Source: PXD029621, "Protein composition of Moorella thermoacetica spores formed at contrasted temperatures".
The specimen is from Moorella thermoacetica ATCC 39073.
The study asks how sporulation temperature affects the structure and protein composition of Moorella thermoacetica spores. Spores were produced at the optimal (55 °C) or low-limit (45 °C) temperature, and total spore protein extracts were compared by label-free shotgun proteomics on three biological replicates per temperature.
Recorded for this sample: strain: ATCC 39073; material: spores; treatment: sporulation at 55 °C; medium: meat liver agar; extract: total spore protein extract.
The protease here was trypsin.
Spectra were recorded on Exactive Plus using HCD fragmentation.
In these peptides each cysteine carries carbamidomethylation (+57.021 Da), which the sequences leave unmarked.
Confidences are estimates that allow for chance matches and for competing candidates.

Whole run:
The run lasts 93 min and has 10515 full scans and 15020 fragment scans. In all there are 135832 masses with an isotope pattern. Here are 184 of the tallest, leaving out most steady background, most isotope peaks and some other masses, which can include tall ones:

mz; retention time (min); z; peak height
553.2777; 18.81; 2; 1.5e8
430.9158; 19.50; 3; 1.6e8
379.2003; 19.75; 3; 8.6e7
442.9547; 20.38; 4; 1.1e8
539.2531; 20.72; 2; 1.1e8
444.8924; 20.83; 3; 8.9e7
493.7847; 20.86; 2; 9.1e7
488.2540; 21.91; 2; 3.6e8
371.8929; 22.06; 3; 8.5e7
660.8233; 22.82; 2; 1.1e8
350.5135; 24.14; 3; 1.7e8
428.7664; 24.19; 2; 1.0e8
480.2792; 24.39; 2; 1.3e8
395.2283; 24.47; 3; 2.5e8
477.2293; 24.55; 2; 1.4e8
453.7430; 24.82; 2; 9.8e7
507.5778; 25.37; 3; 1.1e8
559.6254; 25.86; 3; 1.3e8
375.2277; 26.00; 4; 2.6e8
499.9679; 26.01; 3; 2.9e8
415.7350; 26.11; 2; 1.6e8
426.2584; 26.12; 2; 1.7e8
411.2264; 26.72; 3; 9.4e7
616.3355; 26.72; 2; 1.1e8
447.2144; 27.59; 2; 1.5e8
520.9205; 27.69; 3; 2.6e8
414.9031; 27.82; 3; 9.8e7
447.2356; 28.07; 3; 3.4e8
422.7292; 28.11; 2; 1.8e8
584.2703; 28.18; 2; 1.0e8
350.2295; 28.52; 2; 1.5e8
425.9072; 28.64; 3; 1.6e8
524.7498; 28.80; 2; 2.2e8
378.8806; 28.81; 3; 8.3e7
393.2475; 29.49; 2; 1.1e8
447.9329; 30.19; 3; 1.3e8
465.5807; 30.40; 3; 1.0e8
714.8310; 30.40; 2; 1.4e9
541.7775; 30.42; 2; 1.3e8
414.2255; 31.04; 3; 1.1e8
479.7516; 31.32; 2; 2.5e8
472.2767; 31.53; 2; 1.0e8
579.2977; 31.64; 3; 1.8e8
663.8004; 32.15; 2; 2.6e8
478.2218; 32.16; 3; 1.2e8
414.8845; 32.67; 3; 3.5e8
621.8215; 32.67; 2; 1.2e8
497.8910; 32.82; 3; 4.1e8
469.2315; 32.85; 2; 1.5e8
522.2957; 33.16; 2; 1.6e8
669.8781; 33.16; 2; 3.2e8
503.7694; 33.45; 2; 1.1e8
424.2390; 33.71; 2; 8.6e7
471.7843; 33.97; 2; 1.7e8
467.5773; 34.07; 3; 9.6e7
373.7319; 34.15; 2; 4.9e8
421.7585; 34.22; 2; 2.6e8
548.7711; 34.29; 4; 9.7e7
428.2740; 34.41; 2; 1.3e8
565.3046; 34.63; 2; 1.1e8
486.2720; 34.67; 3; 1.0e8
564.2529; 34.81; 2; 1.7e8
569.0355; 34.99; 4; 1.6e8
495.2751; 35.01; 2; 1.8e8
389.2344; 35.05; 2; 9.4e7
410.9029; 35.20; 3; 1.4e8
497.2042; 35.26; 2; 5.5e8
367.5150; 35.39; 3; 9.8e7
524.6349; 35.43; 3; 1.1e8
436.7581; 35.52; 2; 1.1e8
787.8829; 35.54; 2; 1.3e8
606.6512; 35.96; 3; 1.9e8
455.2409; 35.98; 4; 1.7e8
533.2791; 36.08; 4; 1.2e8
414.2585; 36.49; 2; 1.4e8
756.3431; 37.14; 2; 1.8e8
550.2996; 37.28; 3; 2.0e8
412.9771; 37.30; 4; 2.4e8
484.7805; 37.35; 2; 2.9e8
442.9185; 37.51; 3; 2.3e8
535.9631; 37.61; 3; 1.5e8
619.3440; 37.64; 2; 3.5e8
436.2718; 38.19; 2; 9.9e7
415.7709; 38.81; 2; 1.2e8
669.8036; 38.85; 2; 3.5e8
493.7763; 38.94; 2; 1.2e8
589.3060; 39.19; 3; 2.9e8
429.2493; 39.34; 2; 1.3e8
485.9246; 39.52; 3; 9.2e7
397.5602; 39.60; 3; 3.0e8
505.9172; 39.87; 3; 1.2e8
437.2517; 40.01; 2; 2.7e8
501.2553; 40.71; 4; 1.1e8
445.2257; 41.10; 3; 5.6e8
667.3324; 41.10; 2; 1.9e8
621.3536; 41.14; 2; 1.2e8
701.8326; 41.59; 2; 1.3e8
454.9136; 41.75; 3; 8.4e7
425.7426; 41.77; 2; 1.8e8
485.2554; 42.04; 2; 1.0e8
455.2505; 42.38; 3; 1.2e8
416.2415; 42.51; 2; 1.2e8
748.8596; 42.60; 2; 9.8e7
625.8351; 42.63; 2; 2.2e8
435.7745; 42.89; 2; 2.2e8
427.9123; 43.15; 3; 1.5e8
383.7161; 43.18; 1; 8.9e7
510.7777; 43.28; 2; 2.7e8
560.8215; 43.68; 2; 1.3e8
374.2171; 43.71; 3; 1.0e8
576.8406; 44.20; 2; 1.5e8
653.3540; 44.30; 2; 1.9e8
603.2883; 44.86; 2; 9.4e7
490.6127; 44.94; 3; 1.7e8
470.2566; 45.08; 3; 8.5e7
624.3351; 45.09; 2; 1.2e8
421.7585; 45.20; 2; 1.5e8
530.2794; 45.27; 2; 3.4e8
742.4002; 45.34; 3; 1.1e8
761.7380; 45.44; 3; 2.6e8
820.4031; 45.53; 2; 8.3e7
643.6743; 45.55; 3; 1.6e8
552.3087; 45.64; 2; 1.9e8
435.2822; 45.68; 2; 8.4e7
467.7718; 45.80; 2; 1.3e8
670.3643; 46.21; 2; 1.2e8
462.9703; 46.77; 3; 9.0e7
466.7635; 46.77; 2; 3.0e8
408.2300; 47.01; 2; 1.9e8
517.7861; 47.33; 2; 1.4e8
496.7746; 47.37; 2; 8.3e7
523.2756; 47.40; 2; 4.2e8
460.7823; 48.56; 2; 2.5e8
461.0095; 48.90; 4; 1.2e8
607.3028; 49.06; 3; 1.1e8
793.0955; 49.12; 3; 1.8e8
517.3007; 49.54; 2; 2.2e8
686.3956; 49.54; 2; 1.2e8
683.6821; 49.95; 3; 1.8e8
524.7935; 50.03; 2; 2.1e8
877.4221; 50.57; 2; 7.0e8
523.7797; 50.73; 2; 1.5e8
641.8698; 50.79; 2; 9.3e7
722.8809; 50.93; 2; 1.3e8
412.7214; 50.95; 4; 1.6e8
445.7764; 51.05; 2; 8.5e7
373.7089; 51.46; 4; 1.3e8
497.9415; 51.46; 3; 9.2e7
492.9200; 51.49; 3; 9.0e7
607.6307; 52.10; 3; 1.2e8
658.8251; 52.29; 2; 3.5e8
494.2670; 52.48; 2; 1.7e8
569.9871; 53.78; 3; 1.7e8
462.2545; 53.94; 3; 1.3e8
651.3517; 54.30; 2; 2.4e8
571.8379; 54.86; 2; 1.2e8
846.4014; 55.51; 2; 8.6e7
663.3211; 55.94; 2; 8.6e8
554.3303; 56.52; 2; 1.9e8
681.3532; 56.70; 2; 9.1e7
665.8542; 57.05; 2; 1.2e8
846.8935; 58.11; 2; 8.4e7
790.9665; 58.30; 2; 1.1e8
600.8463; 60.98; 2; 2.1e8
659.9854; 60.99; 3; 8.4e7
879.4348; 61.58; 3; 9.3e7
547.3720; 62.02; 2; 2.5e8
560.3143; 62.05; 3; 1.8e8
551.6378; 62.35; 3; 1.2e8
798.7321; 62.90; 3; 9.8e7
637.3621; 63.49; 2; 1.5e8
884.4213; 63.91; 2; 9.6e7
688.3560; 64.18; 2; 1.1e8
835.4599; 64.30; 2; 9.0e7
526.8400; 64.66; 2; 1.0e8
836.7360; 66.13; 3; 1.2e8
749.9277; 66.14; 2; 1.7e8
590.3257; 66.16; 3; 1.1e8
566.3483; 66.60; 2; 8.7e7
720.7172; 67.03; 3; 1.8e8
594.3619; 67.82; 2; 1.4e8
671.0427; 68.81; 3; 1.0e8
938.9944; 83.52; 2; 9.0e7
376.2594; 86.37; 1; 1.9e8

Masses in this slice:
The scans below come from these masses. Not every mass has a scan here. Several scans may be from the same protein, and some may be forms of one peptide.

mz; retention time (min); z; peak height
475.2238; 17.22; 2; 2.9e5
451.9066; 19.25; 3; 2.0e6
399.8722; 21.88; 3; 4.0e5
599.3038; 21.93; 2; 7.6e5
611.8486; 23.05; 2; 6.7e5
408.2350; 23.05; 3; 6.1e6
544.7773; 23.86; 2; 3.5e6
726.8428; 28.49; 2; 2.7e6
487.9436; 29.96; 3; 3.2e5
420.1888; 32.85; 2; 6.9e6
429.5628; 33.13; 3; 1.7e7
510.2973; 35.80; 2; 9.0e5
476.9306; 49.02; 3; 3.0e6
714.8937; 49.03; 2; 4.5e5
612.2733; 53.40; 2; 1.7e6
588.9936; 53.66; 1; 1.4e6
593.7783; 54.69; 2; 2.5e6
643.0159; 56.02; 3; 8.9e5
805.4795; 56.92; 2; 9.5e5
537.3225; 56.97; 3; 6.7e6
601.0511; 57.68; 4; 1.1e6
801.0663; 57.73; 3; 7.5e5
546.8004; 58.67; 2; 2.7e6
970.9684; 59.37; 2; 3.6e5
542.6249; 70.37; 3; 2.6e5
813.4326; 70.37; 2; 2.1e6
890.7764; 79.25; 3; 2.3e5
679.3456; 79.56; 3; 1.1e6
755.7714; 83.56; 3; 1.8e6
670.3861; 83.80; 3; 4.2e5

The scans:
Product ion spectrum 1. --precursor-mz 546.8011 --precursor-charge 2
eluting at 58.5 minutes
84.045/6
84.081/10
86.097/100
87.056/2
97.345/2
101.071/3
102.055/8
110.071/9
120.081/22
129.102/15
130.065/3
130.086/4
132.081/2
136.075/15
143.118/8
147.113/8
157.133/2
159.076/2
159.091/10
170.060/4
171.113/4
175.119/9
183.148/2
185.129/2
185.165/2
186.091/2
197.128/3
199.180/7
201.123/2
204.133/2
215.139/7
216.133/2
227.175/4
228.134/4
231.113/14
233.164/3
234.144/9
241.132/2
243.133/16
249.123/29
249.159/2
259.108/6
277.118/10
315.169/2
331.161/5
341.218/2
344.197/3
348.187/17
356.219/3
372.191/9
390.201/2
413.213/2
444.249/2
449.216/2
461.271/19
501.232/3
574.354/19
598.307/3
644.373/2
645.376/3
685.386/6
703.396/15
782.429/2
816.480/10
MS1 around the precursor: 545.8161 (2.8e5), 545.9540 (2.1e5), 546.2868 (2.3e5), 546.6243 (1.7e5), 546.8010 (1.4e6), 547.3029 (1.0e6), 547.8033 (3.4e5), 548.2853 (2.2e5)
Proposed sequence: EFLEILNSK
Confidence: tentative, 50%
Lower-ranked matches: EFLELLNSK [tentative, 50%]
Mass alone cannot separate the I and L versions.
What each peak is (first sequence):
147.113,y1+ +K
234.144,y2+ +S
348.187,y3+ +N
461.271,y4+ +L
574.354,y5+ +I
703.396,y6+ +E
816.480,y7+ +L
277.118,b2+ +EF
390.201,b3+ +L
129.102,y1-H2O+
130.086,y1-NH3+
216.133,y2-H2O+
331.161,y3-NH3+
444.249,y4-NH3+
685.386,y6-H2O+
259.108,b2-H2O+
372.191,b3-H2O+
501.232,b4-H2O+
102.055,a1+
249.123,a2+
199.180,internal IL-CO
215.139,internal LE-CO
227.175,internal IL
228.134,internal LN
243.133,internal LE
341.218,internal ILN
356.219,internal LEI
84.045,Imm-E-H2O
84.081,Imm-K-NH3
86.097,Imm-L/I
87.056,Imm-N
120.081,Imm-F

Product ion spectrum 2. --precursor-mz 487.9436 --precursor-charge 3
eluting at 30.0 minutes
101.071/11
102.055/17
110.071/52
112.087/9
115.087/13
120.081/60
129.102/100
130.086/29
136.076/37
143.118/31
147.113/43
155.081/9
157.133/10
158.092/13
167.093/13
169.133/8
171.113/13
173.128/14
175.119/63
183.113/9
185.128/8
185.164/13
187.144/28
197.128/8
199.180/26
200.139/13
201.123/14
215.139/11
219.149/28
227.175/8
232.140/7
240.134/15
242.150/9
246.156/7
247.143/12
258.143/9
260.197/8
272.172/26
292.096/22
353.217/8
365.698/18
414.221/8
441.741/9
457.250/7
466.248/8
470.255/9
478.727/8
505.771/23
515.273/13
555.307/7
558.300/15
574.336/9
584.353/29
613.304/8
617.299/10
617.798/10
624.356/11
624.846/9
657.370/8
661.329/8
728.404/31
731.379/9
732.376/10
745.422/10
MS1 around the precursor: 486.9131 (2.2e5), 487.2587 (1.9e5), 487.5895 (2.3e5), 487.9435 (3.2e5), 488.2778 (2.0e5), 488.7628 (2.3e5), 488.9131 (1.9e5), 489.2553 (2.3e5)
Proposed sequence: [Gln->pyro-Glu]-QKLVAGHDLDKVR
Confidence: firm, 99%
Lower-ranked matches: nothing close
What each peak is:
175.119,y1+ +R
745.422,y6+
441.741,y7++ +H
470.255,y8++ +G
505.771,y9++ +A
555.307,y10++ +V
240.134,b2+ +[Gln->pyro-Glu]-QK
353.217,b3+ +L
158.092,y1-NH3+
101.071,Imm-Q
110.071,Imm-H
112.087,Imm-R-NH3

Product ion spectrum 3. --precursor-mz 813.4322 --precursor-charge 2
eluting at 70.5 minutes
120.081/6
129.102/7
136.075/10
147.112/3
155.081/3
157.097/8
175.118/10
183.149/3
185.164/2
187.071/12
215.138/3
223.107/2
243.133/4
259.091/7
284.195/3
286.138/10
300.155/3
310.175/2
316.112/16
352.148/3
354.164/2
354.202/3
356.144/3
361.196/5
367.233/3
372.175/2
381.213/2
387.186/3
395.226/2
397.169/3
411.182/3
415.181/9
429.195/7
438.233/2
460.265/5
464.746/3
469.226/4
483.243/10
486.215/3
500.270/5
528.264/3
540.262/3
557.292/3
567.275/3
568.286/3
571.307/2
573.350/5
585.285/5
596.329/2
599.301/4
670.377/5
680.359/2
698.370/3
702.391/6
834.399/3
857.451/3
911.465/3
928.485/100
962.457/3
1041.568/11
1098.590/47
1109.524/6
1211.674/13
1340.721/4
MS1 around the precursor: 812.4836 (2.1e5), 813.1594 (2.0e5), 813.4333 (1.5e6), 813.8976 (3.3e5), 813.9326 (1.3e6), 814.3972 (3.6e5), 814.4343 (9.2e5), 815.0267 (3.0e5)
Proposed sequence: VGEELGLPEEIVWR
Confidence: firm, 99%
Lower-ranked matches: nothing close
What each peak is:
175.118,y1+ +R
361.196,y2+ +W
460.265,y3+ +V
573.350,y4+ +I
702.391,y5+ +E
928.485,y7+ +PE
464.746,y7++
1041.568,y8+ +L
1098.590,y9+ +G
1211.674,y10+ +L
1340.721,y11+ +E
157.097,b2+ +VG
286.138,b3+ +E
415.181,b4+ +E
528.264,b5+ +L
585.285,b6+ +G
698.370,b7+ +L
911.465,y7-NH3+
397.169,b4-H2O+
567.275,b6-H2O+
680.359,b7-H2O+
129.102,a2+
387.186,a4+
500.270,a5+
557.292,a6+
670.377,a7+
187.071,internal GE
215.138,internal EL-CO
243.133,internal EL
259.091,internal EE
284.195,internal LGL
300.155,internal ELG
316.112,internal GEE
354.164,internal EEL-H2O
356.144,internal PEE
372.175,internal EEL
429.195,internal GEEL
469.226,internal LPEE

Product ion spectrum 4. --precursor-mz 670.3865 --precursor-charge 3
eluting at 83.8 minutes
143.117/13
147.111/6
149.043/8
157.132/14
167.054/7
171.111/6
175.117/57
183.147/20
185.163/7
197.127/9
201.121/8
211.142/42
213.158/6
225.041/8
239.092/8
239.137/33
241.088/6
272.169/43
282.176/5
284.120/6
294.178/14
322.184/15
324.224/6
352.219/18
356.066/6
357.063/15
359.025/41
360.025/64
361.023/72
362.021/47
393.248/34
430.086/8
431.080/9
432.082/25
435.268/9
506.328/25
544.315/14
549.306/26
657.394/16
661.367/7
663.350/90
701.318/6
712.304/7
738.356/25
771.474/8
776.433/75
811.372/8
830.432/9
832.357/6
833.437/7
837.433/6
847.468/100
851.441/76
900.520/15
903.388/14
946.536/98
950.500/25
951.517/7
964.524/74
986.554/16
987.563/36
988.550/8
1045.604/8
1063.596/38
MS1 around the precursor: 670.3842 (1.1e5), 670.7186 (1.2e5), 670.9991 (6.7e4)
Proposed sequence: LPPVVTEDLVVALNNLFR
Confidence: firm, 99%
Lower-ranked matches: nothing close
What each peak is:
175.117,y1+ +R
322.184,y2+ +F
435.268,y3+ +L
549.306,y4+ +N
663.350,y5+ +N
776.433,y6+ +L
847.468,y7+ +A
946.536,y8+ +V
1045.604,y9+ +V
211.142,b2+ +LP
506.328,b5+ +PVV
851.441,b8+ +TED
964.524,b9+ +L
1063.596,b10+ +V
833.437,b8-H2O+
183.147,a2+
143.117,internal VA-CO
171.111,internal VA
185.163,internal LV-CO
197.127,internal PV
201.121,internal VT
213.158,internal LV
294.178,internal PPV
393.248,internal PPVV

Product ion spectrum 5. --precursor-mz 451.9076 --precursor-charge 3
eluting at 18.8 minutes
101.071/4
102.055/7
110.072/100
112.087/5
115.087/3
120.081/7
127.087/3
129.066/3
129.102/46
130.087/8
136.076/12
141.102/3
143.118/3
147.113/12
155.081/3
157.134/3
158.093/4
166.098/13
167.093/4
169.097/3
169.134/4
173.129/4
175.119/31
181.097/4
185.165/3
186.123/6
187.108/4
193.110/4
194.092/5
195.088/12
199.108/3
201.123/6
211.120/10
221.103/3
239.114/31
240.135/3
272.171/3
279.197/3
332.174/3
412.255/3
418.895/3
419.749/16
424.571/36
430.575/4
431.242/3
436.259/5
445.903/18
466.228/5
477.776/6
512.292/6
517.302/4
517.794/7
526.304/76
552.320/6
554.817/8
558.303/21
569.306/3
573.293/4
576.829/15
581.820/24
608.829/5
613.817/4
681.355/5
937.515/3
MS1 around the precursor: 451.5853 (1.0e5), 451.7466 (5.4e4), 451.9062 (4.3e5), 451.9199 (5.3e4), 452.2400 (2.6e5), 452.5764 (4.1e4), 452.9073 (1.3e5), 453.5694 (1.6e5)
Proposed sequence: HTPM[Oxidation]GQEILRR
Confidence: firm, 99%
Lower-ranked matches: nothing close
What each peak is:
175.119,y1+ +R
279.197,y4++ +ILR
436.259,y7++ +GQE
558.303,y9++ +PM[Oxidation]
608.829,y10++ +T
239.114,b2+ +HT
158.093,y1-NH3+
526.304,y9-CH4SO++
576.829,y10-CH4SO++
221.103,b2-H2O+
211.120,a2+
430.575,parent-CH4SO+++
445.903,parent-H2O+++
101.071,Imm-Q
102.055,Imm-E
110.072,Imm-H
112.087,Imm-R-NH3

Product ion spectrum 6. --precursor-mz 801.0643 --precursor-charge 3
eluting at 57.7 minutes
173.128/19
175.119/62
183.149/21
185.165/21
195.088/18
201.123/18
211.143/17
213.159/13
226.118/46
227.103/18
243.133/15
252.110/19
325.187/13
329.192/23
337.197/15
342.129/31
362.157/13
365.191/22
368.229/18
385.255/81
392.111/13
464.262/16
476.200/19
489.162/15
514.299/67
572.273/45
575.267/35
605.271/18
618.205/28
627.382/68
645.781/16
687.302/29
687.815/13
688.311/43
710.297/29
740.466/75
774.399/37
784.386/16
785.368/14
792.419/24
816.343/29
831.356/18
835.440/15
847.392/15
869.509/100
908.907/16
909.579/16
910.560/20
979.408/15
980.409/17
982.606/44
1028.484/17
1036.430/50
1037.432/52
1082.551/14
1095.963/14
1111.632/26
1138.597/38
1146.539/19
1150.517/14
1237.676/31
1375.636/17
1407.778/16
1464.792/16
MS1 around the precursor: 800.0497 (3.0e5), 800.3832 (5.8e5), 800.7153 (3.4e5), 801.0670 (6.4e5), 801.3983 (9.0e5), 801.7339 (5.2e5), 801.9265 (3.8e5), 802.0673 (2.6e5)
Proposed sequence: SHHNVGGLPEDM[Oxidation]ELELIEPLR
Confidence: firm, 99%
Lower-ranked matches: nothing close
What each peak is:
175.119,y1+ +R
385.255,y3+ +PL
514.299,y4+ +E
627.382,y5+ +I
740.466,y6+ +L
869.509,y7+ +E
1111.632,y9+ +EL
362.157,b3+ +SHH
476.200,b4+ +N
575.267,b5+ +V
1028.484,b10+
645.781,b12++ +DM[Oxidation]
710.297,b13++ +E
831.356,b15++ +LE
368.229,y3-NH3+
784.386,b8-H2O+
785.368,b8-NH3+
183.149,internal LP-CO
211.143,internal LP
227.103,internal PE
243.133,internal EL
252.110,internal HN
325.187,internal GGLP
342.129,internal PED
392.111,internal EDM[Oxidation]
489.162,internal PEDM[Oxidation]
618.205,internal PEDM[Oxidation]E

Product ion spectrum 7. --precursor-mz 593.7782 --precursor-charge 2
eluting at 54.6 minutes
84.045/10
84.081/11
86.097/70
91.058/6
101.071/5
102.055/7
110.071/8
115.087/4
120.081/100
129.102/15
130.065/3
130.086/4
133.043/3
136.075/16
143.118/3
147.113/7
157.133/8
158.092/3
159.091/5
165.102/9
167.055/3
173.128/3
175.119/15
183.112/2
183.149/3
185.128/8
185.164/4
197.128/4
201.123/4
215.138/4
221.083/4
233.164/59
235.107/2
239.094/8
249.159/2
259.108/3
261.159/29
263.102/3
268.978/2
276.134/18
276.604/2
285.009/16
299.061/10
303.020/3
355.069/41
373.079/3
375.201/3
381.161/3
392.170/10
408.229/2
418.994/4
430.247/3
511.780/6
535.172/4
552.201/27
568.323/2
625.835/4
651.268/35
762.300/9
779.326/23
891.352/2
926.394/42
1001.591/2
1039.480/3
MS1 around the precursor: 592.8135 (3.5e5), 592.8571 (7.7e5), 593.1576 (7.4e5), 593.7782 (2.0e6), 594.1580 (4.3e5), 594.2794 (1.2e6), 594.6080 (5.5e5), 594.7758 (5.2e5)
Proposed sequence: FLFQVCGCR
Confidence: firm, 99%
Lower-ranked matches: nothing close
What each peak is:
175.119,y1+ +R
392.170,y3+ +GC
552.201,y4+ +C
276.604,y4++
651.268,y5+ +V
779.326,y6+ +Q
926.394,y7+ +F
1039.480,y8+ +L
261.159,b2+ +FL
408.229,b3+ +F
158.092,y1-NH3+
535.172,y4-NH3+
762.300,y6-NH3+
233.164,a2+
276.134,internal FQ
375.201,internal FQV
84.045,Imm-Q-NH3
86.097,Imm-L/I
101.071,Imm-Q
120.081,Imm-F
133.043,Imm-C(cam)

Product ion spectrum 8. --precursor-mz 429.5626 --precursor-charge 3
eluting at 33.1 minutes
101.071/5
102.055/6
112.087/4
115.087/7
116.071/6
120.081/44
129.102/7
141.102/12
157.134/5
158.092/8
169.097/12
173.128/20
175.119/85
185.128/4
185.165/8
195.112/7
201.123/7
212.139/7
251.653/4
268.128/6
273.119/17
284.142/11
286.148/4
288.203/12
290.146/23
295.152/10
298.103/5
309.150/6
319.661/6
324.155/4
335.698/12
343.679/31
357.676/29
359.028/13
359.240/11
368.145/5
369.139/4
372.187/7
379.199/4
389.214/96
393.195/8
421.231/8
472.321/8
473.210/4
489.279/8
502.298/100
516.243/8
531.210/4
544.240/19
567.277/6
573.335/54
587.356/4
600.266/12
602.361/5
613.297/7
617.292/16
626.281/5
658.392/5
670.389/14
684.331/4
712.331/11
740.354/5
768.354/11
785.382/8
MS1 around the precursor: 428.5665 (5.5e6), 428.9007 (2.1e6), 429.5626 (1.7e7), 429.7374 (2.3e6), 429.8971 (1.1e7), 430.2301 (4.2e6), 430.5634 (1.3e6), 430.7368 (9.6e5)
Proposed sequence: unknown

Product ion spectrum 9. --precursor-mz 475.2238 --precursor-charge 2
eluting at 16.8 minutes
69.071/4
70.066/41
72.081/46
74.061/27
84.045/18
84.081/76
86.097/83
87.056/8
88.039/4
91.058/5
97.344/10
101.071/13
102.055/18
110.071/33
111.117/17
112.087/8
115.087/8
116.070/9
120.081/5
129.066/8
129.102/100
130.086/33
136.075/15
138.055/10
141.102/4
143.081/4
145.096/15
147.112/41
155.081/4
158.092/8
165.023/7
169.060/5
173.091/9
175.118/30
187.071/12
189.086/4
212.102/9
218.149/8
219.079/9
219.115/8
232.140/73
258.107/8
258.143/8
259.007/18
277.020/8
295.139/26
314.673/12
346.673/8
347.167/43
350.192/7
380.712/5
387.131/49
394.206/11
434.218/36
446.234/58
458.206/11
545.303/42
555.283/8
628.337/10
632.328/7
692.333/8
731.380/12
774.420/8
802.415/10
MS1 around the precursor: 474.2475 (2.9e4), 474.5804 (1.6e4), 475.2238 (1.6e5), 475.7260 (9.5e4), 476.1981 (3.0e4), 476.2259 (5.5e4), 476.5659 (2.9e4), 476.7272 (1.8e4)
Proposed sequence: M[Oxidation]QEELQR
Confidence: speculative, 25%
Lower-ranked matches: DGAM[Oxidation]IVDGR [speculative, 20%]; other [tentative, 55%]
Another sequence also explains some of the peaks.
What each peak is (first sequence):
175.118,y1+ +R
545.303,y4+ +ELQ
802.415,y6+ +QE
158.092,y1-NH3+
212.102,b2-CH4SO+
387.131,b3-H2O+
84.045,Imm-E-H2O
86.097,Imm-L/I
101.071,Imm-Q
102.055,Imm-E
112.087,Imm-R-NH3

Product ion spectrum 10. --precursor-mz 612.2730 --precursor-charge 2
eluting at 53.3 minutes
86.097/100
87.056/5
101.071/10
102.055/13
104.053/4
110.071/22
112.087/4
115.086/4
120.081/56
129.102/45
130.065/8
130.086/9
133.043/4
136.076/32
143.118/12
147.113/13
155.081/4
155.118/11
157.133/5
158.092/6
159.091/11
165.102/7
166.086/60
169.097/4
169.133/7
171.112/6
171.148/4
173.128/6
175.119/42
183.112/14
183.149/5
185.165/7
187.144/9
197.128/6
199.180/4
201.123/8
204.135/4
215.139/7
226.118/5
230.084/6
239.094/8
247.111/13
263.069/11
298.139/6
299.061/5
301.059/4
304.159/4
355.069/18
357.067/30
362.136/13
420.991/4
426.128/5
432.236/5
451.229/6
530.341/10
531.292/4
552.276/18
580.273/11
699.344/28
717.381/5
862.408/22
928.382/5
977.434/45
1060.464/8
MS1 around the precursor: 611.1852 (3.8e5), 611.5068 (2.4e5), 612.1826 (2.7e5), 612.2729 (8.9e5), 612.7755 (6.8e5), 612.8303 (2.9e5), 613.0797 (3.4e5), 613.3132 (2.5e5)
Proposed sequence: VM[Oxidation]DYFTFER
Confidence: firm, 99%
Lower-ranked matches: nothing close
What each peak is:
175.119,y1+ +R
304.159,y2+ +E
451.229,y3+ +F
552.276,y4+ +T
699.344,y5+ +F
862.408,y6+ +Y
977.434,y7+ +D
247.111,b2+ +VM[Oxidation]
362.136,b3+ +D
158.092,y1-NH3+
1060.464,y8-CH4SO+
183.112,b2-CH4SO+
298.139,b3-CH4SO+
580.273,parent-CH4SO++
102.055,Imm-E
104.053,Imm-M
112.087,Imm-R-NH3
120.081,Imm-F
136.076,Imm-Y

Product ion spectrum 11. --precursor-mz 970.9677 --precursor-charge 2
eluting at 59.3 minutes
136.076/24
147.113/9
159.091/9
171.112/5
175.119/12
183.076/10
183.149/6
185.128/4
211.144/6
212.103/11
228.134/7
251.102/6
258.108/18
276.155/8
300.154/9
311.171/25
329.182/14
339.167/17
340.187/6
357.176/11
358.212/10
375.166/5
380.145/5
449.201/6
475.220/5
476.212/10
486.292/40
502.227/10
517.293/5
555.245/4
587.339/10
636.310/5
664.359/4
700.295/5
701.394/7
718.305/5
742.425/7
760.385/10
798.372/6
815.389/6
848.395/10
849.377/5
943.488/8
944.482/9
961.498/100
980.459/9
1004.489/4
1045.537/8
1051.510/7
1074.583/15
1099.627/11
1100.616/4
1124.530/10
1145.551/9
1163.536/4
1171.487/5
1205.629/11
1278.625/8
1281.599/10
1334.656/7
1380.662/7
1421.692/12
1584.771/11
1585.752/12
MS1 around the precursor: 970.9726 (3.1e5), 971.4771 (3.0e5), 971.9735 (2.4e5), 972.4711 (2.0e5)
Proposed sequence: EAGVYSEMIPYNTPLEK
Confidence: firm, 99%
Lower-ranked matches: nothing close
What each peak is:
147.113,y1+ +K
276.155,y2+ +E
486.292,y4+ +PL
587.339,y5+ +T
961.498,y8+ +PYN
1074.583,y9+ +I
1205.629,y10+ +M
1334.656,y11+ +E
1421.692,y12+ +S
1584.771,y13+ +Y
258.108,b3+ +EAG
357.176,b4+ +V
943.488,y8-H2O+
944.482,y8-NH3+
183.076,b2-H2O+
339.167,b4-H2O+
502.227,b5-H2O+
718.305,b7-H2O+
329.182,a4+
183.149,internal IP-CO
211.144,internal IP
228.134,internal AGV
251.102,internal YS
340.187,internal PLE
375.166,internal PYN
380.145,internal YSE
476.212,internal PYNT
136.076,Imm-Y

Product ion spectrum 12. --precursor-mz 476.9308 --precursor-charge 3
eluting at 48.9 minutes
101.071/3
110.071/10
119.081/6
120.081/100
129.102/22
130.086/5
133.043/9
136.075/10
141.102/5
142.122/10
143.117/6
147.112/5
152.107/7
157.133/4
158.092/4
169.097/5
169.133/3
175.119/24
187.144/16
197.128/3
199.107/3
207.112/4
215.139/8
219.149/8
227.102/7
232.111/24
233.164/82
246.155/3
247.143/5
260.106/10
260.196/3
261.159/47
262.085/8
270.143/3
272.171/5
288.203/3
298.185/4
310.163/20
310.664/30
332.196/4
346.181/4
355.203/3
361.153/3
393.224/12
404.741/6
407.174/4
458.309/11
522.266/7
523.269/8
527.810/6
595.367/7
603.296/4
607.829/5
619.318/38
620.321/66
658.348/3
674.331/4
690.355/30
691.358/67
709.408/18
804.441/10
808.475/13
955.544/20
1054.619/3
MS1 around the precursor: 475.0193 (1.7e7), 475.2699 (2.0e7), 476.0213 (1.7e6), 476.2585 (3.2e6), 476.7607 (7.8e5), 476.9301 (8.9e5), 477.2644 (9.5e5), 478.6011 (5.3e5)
Proposed sequence: LTCVFVNHGLLR
Confidence: firm, 99%
Lower-ranked matches: nothing close
What each peak is:
175.119,y1+ +R
288.203,y2+ +L
458.309,y4+ +GL
595.367,y5+ +H
298.185,y5++
709.408,y6+ +N
808.475,y7+ +V
404.741,y7++
955.544,y8+ +F
1054.619,y9+ +V
527.810,y9++
607.829,y10++ +C
658.348,y11++ +T
215.139,b2+ +LT
158.092,y1-NH3+
197.128,b2-H2O+
603.296,b5-H2O+
619.318,b11-NH3++
187.144,a2+
361.153,internal TCV
407.174,internal CVF
110.071,Imm-H
120.081,Imm-F
133.043,Imm-C(cam)

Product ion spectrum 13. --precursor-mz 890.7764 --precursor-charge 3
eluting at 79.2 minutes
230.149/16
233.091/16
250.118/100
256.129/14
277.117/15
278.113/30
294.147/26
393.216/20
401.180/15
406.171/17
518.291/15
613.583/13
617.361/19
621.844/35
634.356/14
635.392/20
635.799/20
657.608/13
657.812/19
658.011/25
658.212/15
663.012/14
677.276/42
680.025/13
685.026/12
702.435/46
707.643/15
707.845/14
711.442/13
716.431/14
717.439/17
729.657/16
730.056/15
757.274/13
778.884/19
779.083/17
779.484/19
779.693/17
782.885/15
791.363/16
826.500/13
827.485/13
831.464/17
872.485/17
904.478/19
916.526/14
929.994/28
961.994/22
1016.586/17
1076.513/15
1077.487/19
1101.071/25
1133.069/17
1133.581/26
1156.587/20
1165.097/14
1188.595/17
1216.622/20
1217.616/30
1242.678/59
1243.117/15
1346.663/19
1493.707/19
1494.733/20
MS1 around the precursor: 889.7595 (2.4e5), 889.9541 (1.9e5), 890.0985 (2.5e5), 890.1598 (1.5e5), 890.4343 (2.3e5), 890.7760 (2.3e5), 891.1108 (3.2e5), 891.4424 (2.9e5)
Proposed sequence: NYQDNLDYLEAGERELILQVM[Oxidation]K
Confidence: good, 90%
Lower-ranked matches: nothing close
What each peak is:
294.147,y2+ +M[Oxidation]K
393.216,y3+ +V
634.356,y5+ +LQ
904.478,y15++
961.994,y16++ +D
1133.069,y19++ +DNL
278.113,b2+ +NY
406.171,b3+ +Q
230.149,y2-CH4SO+
277.117,y2-NH3+
872.485,y15-CH4SO++
929.994,y16-CH4SO++
1101.071,y19-CH4SO++
1188.595,y20-NH3++
250.118,a2+
1133.581,y19++ iso1

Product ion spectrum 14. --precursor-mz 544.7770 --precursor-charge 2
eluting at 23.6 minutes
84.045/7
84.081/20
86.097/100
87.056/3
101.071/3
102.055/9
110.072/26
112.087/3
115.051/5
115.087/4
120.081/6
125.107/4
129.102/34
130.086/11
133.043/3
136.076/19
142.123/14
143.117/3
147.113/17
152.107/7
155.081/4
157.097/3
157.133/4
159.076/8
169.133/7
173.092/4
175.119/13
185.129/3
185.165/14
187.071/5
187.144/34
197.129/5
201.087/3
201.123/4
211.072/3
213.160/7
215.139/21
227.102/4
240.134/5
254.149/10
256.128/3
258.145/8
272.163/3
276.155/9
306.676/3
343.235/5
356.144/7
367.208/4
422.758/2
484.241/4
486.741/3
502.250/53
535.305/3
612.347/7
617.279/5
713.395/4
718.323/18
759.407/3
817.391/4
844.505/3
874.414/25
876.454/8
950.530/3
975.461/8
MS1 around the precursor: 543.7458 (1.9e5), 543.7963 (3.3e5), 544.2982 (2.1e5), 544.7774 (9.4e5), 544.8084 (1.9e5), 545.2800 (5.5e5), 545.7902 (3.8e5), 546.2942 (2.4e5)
Proposed sequence: LTGVTDPEEK
Confidence: firm, 99%
Lower-ranked matches: nothing close
What each peak is:
147.113,y1+ +K
276.155,y2+ +E
502.250,y4+ +PE
617.279,y5+ +D
718.323,y6+ +T
817.391,y7+ +V
874.414,y8+ +G
975.461,y9+ +T
215.139,b2+ +LT
272.163,b3+ +G
129.102,y1-H2O+
130.086,y1-NH3+
258.145,y2-H2O+
484.241,y4-H2O+
197.129,b2-H2O+
254.149,b3-H2O+
187.144,a2+
157.097,internal GV
159.076,internal TG
201.123,internal VT
227.102,internal PE
356.144,internal PEE
84.045,Imm-E-H2O
84.081,Imm-K-NH3
86.097,Imm-L/I
102.055,Imm-E

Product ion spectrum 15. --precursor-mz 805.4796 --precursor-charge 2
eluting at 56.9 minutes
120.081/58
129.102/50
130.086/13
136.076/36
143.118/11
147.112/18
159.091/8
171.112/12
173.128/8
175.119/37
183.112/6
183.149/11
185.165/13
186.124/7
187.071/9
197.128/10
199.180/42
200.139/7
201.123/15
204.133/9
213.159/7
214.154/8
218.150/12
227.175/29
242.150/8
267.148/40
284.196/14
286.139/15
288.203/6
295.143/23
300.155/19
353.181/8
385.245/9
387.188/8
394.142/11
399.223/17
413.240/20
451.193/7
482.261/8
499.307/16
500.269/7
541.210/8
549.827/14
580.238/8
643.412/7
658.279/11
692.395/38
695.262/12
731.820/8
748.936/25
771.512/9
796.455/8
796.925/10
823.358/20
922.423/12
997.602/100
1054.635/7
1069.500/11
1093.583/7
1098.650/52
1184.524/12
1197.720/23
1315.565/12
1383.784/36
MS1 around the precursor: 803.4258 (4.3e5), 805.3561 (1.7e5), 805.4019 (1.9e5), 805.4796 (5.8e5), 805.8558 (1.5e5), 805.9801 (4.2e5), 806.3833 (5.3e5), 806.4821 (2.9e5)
Proposed sequence: ILGEVTPEKLEILR
Confidence: firm, 99%
Lower-ranked matches: nothing close
What each peak is:
175.119,y1+ +R
288.203,y2+ +L
643.412,y5+ +LEI
771.512,y6+ +K
997.602,y8+ +PE
499.307,y8++
1098.650,y9+ +T
549.827,y9++
1197.720,y10+ +V
1383.784,y12+ +GE
692.395,y12++
748.936,y13++ +L
227.175,b2+ +IL
284.196,b3+ +G
413.240,b4+ +E
199.180,a2+
385.245,a4+
143.118,internal LG-CO
171.112,internal LG
173.128,internal VT-CO
183.112,internal VT-H2O
187.071,internal GE
201.123,internal VT
286.139,internal GEV
300.155,internal LGE
387.188,internal GEVT
399.223,internal LGEV
500.269,internal EKLE

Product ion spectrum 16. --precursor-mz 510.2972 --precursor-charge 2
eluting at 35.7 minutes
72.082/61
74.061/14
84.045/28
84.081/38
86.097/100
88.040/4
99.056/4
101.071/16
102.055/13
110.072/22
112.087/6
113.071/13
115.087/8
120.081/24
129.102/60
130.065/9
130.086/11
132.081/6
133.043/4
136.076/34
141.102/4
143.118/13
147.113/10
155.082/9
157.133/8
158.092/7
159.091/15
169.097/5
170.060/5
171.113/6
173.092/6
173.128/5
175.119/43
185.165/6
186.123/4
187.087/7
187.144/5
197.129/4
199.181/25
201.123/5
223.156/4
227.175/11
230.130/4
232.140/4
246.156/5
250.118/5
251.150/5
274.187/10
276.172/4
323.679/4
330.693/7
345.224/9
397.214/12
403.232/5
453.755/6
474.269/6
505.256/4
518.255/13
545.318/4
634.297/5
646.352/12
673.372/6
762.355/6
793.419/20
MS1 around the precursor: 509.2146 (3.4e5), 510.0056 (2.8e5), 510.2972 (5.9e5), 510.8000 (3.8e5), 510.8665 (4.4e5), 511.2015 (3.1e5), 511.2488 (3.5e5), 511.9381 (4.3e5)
Proposed sequence: LLFKDEVR
Confidence: firm, 99%
Lower-ranked matches: nothing close
What each peak is:
175.119,y1+ +R
274.187,y2+ +V
403.232,y3+ +E
518.255,y4+ +D
646.352,y5+ +K
323.679,y5++
793.419,y6+ +F
397.214,y6++
453.755,y7++ +L
227.175,b2+ +LL
158.092,y1-NH3+
199.181,a2+
276.172,internal FK
72.082,Imm-V
84.045,Imm-E-H2O
84.081,Imm-K-NH3
86.097,Imm-L/I
88.040,Imm-D
102.055,Imm-E
112.087,Imm-R-NH3
120.081,Imm-F

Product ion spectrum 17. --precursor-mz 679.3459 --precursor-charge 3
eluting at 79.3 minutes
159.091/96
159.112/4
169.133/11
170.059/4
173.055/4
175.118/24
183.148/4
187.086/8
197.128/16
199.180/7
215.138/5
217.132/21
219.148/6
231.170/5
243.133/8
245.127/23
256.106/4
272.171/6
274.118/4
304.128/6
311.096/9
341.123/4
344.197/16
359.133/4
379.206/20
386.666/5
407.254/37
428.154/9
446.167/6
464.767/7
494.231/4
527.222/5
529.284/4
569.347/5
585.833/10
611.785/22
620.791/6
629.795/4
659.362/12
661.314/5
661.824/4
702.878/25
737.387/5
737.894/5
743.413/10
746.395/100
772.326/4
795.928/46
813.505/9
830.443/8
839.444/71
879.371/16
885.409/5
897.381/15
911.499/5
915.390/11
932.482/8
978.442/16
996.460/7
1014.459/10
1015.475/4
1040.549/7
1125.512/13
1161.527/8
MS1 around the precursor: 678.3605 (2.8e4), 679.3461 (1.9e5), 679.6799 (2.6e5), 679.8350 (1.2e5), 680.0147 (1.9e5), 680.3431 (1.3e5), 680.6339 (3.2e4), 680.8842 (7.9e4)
Proposed sequence: GDWSVSSFIEDQVAAIRR
Confidence: firm, 99%
Lower-ranked matches: nothing close
What each peak is:
175.118,y1+ +R
813.505,y7+
407.254,y7++
464.767,y8++ +D
529.284,y9++ +E
585.833,y10++ +I
659.362,y11++ +F
702.878,y12++ +S
746.395,y13++ +S
795.928,y14++ +V
839.444,y15++ +S
932.482,y16++ +W
173.055,b2+ +GD
359.133,b3+ +W
446.167,b4+ +S
569.347,y5-NH3+
911.499,y8-NH3+
1040.549,y9-NH3+
737.387,y13-H2O++
830.443,y15-H2O++
341.123,b3-H2O+
428.154,b4-H2O+
527.222,b5-H2O+
215.138,internal IE-CO
243.133,internal IE
256.106,internal WS-H2O
274.118,internal WS
159.091,Imm-W
737.894,y13-H2O++ iso1

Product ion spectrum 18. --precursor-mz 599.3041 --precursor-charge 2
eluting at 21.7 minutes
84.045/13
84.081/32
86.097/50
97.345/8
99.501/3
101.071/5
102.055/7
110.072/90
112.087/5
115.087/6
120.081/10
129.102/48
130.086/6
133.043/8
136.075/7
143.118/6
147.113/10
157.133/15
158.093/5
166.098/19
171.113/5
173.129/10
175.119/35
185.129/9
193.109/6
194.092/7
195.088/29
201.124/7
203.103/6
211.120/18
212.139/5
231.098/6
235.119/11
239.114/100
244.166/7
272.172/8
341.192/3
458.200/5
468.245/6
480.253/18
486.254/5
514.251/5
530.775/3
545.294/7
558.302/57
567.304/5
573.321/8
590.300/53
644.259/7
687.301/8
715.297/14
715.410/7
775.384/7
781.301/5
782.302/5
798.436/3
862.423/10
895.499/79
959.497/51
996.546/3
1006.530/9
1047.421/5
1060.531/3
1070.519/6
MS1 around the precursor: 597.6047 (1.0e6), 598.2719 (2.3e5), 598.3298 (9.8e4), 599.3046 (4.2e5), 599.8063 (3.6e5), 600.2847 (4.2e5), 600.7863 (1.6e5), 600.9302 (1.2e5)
Compared with scan 5, this peptide measures about 156.11 Da lighter. Shared peaks include scan 5's b2+ and y1+. Shifted by that mass, divided by the ion's charge: that scan's y9++ to 480.253 (y8++ here), y10++ to 530.775 (y9++ here).
Proposed sequence: HTPM[Oxidation]GQEILR
Confidence: good, 90%
Lower-ranked matches: nothing close
What each peak is:
175.119,y1+ +R
715.410,y6+
959.497,y8+ +PM[Oxidation]
480.253,y8++
530.775,y9++ +T
239.114,b2+ +HT
158.093,y1-NH3+
895.499,y8-CH4SO+
996.546,y9-CH4SO+
211.120,a2+
567.304,parent-CH4SO++
590.300,parent-H2O++
84.045,Imm-E-H2O
86.097,Imm-L/I
101.071,Imm-Q
102.055,Imm-E
110.072,Imm-H
112.087,Imm-R-NH3

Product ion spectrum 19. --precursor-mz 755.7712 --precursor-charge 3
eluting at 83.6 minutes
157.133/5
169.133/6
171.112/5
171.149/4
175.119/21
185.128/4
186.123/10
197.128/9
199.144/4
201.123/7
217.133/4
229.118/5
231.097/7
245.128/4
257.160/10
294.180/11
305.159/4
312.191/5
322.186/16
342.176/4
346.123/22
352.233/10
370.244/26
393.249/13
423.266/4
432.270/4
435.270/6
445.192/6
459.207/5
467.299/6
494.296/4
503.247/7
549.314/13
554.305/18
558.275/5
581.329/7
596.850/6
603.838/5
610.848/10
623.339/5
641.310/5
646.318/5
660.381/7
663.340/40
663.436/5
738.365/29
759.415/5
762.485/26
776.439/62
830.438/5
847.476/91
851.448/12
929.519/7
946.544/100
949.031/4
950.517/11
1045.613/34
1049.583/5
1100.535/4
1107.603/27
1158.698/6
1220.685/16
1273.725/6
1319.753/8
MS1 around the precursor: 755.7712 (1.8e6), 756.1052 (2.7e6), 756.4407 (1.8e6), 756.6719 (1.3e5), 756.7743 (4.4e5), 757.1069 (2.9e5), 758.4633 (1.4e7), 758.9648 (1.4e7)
Relative to scan 4, the neutral mass is about 256.15 Da heavier. The peaks in common include scan 4's y1+, y2+, y3+, y4+, y6+, y7+, y8+ and y9+. Moved by the same mass: scan 4's b2+ to 467.299 (b5+ here), b5+ to 762.485 (b8+ here), b8+ to 1107.603 (b11+ here), b9+ to 1220.685 (b12+ here), b10+ to 1319.753 (b13+ here).
Proposed sequence: AGKLPPVVTEDLVVALNNLFR
Confidence: firm, 99%
Lower-ranked matches: nothing close
What each peak is:
175.119,y1+ +R
322.186,y2+ +F
435.270,y3+ +L
549.314,y4+ +N
776.439,y6+ +LN
847.476,y7+ +A
946.544,y8+ +V
1045.613,y9+ +V
1158.698,y10+ +L
1273.725,y11+ +D
257.160,b3+ +AGK
370.244,b4+ +L
467.299,b5+ +P
762.485,b8+ +PVV
432.270,b9++ +T
1107.603,b11+ +ED
554.305,b11++
1220.685,b12+ +L
610.848,b12++
1319.753,b13+ +V
660.381,b13++
305.159,y2-NH3+
759.415,y6-NH3+
929.519,y8-NH3+
352.233,b4-H2O+
423.266,b9-H2O++
157.133,internal AL-CO
169.133,internal PV-CO
171.112,internal VA
171.149,internal VV-CO
185.128,internal AL
186.123,internal GK
197.128,internal PV
199.144,internal VV
201.123,internal VT
229.118,internal DL
231.097,internal TE
294.180,internal PPV
342.176,internal LNN
346.123,internal TED
393.249,internal PPVV
445.192,internal VTED
459.207,internal TEDL
494.296,internal PPVVT
623.339,internal PPVVTE
641.310,internal PVVTED

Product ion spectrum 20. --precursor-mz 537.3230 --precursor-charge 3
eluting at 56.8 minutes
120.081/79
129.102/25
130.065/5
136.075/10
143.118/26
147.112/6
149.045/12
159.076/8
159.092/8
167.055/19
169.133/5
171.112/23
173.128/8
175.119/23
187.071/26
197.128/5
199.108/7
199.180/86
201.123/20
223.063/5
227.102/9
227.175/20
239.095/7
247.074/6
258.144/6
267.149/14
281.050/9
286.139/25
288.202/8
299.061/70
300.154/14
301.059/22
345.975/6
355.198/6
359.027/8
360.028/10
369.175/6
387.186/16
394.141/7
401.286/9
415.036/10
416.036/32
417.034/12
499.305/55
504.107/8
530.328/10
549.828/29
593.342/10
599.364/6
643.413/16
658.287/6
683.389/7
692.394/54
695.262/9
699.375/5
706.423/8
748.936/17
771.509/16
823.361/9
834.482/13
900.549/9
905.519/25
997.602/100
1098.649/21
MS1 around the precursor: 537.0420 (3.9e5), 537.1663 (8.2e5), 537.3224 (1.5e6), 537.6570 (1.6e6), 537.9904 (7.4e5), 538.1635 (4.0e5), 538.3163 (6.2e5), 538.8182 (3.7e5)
Same neutral mass as scan 15, at another charge and at about the same time. The peaks in common include that scan's y5+, y6+, y8+, y8++, y9+, y9++, y12++ and y13++.
Proposed sequence: ILGEVTPEKLEILR
Confidence: firm, 99%
Lower-ranked matches: nothing close
What each peak is:
175.119,y1+ +R
288.202,y2+ +L
401.286,y3+ +I
530.328,y4+ +E
643.413,y5+ +L
771.509,y6+ +K
900.549,y7+ +E
997.602,y8+ +P
499.305,y8++
1098.649,y9+ +T
549.828,y9++
599.364,y10++ +V
692.394,y12++ +GE
748.936,y13++ +L
227.175,b2+ +IL
683.389,y12-H2O++
199.180,a2+
143.118,internal LG-CO
159.076,internal GE-CO
171.112,internal LG
173.128,internal VT-CO
187.071,internal GE
199.108,internal TP
201.123,internal VT
227.102,internal PE
258.144,internal EK
286.139,internal GEV
300.154,internal LGE
355.198,internal PEK
387.186,internal GEVT

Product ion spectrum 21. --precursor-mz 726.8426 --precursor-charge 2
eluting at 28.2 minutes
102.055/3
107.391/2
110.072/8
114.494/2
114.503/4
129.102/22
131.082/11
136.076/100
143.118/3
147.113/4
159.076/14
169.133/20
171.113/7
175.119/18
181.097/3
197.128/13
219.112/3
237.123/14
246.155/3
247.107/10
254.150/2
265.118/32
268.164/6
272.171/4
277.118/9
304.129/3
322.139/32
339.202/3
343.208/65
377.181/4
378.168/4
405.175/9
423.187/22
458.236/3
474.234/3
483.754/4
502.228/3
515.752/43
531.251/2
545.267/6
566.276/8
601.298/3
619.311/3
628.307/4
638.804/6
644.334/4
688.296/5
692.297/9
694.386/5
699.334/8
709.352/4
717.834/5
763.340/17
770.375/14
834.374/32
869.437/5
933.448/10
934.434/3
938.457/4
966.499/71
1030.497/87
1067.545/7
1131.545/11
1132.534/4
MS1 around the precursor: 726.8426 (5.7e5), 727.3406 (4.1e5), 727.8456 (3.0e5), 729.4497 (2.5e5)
Proposed sequence: SAYTPVAAM[Oxidation]SDPAR
Confidence: firm, 99%
Lower-ranked matches: nothing close
What each peak is:
175.119,y1+ +R
246.155,y2+ +A
343.208,y3+ +P
458.236,y4+ +D
545.267,y5+ +S
692.297,y6+ +M[Oxidation]
763.340,y7+ +A
834.374,y8+ +A
933.448,y9+ +V
1030.497,y10+ +P
515.752,y10++
1131.545,y11+ +T
566.276,y11++
159.076,b2+ +SA
322.139,b3+ +Y
423.187,b4+ +T
619.311,b6+ +PV
628.307,y6-CH4SO+
770.375,y8-CH4SO+
966.499,y10-CH4SO+
483.754,y10-CH4SO++
1067.545,y11-CH4SO+
638.804,y12-H2O++
304.129,b3-H2O+
405.175,b4-H2O+
502.228,b5-H2O+
601.298,b6-H2O+
131.082,a2+
717.834,parent-H2O++
143.118,internal VA-CO
169.133,internal PV-CO
171.113,internal VA
197.128,internal PV
237.123,internal YT-CO
247.107,internal YT-H2O
265.118,internal YT
268.164,internal PVA
339.202,internal PVAA
136.076,Imm-Y

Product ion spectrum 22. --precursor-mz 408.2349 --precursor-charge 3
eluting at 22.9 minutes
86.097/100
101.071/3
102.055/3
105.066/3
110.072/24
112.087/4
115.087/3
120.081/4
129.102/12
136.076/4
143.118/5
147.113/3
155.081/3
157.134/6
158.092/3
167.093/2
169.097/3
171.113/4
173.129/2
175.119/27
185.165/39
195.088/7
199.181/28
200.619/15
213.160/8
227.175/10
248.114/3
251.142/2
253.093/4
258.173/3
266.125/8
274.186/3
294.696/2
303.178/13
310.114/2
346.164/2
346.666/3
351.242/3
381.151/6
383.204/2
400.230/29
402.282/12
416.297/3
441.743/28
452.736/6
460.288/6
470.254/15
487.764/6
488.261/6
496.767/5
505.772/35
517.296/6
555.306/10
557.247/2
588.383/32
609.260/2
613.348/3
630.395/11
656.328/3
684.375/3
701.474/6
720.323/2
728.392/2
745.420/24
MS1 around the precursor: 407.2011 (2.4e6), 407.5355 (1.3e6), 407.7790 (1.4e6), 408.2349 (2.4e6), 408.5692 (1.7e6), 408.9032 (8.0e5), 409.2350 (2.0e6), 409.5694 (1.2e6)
Relative to scan 2, this peptide measures about 239.13 Da lighter. The peaks in common include scan 2's y1+, y6+, y7++, y8++, y9++ and y10++.
Proposed sequence: LVAGHDLDKVR
Confidence: firm, 99%
Lower-ranked matches: nothing close
What each peak is:
175.119,y1+ +R
274.186,y2+ +V
402.282,y3+ +K
630.395,y5+ +LD
745.420,y6+ +D
441.743,y7++ +H
470.254,y8++ +G
505.772,y9++ +A
555.306,y10++ +V
213.160,b2+ +LV
158.092,y1-NH3+
728.392,y6-NH3+
496.767,y9-H2O++
185.165,a2+
143.118,internal VA-CO
167.093,internal GH-CO
171.113,internal VA
195.088,internal GH
253.093,internal HD
266.125,internal AGH
310.114,internal GHD
381.151,internal AGHD
86.097,Imm-L/I
110.072,Imm-H
112.087,Imm-R-NH3

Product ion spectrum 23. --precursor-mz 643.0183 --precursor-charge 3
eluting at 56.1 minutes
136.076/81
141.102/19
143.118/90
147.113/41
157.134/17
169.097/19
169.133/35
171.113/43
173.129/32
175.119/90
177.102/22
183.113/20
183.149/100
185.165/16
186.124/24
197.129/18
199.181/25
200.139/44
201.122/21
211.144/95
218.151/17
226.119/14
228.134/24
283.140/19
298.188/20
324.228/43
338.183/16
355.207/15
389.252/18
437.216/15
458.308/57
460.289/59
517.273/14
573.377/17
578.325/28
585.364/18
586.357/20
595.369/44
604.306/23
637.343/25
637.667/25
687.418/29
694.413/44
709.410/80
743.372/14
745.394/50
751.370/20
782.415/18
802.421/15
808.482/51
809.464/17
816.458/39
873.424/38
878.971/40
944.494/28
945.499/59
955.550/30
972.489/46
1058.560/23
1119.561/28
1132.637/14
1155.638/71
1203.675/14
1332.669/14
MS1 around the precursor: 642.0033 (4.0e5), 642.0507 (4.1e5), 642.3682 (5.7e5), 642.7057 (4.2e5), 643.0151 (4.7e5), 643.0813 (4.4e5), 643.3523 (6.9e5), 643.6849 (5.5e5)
Against scan 12, this peptide measures about 498.26 Da heavier. Shared peaks include that scan's y1+, y4+, y5+, y5++, y6+, y7+ and y8+.
Proposed sequence: AVGDRLTCVFVNHGLLR
Confidence: firm, 99%
Lower-ranked matches: nothing close
What each peak is:
175.119,y1+ +R
458.308,y4+ +GLL
595.369,y5+ +H
298.188,y5++
709.410,y6+ +N
355.207,y6++
808.482,y7+ +V
955.550,y8+ +F
878.971,y15++
171.113,b2+ +AV
228.134,b3+ +G
873.424,b8+
437.216,b8++
972.489,b9+ +V
1119.561,b10+ +F
1332.669,b12+ +VN
143.118,a2+
200.139,a3+
944.494,a9+
637.343,parent-NH3+++

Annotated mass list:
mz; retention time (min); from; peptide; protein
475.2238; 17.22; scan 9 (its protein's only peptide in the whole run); M[Oxidation]QEELQR (only a guess); cmpD, if the peptide is right (rests on one peptide)
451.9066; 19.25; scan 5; HTPM[Oxidation]GQEILRR; guaA
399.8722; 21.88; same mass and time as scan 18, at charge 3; HTPM[Oxidation]GQEILR; guaA
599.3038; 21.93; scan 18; HTPM[Oxidation]GQEILR; guaA
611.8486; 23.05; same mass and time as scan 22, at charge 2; LVAGHDLDKVR; AAA+ ATPase domain-containing protein (Q2RKS3)
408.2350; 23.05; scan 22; LVAGHDLDKVR; AAA+ ATPase domain-containing protein (Q2RKS3)
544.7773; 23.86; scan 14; LTGVTDPEEK; guaA
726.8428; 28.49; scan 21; SAYTPVAAM[Oxidation]SDPAR; guaA
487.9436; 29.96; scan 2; [Gln->pyro-Glu]-QKLVAGHDLDKVR; AAA+ ATPase domain-containing protein (Q2RKS3)
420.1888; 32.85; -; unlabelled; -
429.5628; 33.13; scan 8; unlabelled; -
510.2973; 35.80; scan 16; LLFKDEVR; guaA
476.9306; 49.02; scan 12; LTCVFVNHGLLR; guaA
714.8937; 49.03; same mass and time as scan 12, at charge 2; LTCVFVNHGLLR; guaA
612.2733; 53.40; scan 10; VM[Oxidation]DYFTFER; AAA+ ATPase domain-containing protein (Q2RKS3)
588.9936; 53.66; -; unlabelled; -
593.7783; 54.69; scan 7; FLFQVCGCR; guaA
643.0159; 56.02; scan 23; AVGDRLTCVFVNHGLLR; guaA
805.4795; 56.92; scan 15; ILGEVTPEKLEILR; guaA
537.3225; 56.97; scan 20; ILGEVTPEKLEILR; guaA
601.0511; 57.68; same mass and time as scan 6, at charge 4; SHHNVGGLPEDM[Oxidation]ELELIEPLR; guaA
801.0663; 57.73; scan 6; SHHNVGGLPEDM[Oxidation]ELELIEPLR; guaA
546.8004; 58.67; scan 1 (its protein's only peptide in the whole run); EFLEILNSK (I or L uncertain); YaaB (Q2RMJ3) (rests on one peptide)
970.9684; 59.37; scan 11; EAGVYSEMIPYNTPLEK; guaA
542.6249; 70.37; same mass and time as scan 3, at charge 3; VGEELGLPEEIVWR; guaA
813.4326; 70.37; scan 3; VGEELGLPEEIVWR; guaA
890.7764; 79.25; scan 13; NYQDNLDYLEAGERELILQVM[Oxidation]K; AAA+ ATPase domain-containing protein (Q2RKS3)
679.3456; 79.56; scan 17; GDWSVSSFIEDQVAAIRR; guaA
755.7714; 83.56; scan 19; AGKLPPVVTEDLVVALNNLFR; AAA+ ATPase domain-containing protein (Q2RKS3)
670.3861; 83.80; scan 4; LPPVVTEDLVVALNNLFR; AAA+ ATPase domain-containing protein (Q2RKS3)

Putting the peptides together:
- Scans 2, 4, 10, 13, 19 and 22: 6 peptides of AAA+ ATPase domain-containing protein (Moth_0638, Q2RKS3). These scans cover residues 1104-1146, 1168-1176 and 1183-1195 of its 1203 residues.
- Scans 3, 5, 6, 7, 11, 12, 14, 15, 16, 17, 18, 20, 21 and 23: 13 peptides of GMP synthase [glutamine-hydrolyzing] (guaA, Q2RGP2). These scans cover residues 31-47, 154-167, 180-217, 244-260, 292-301, 348-376, 378-391 and 403-416 of its 516 residues.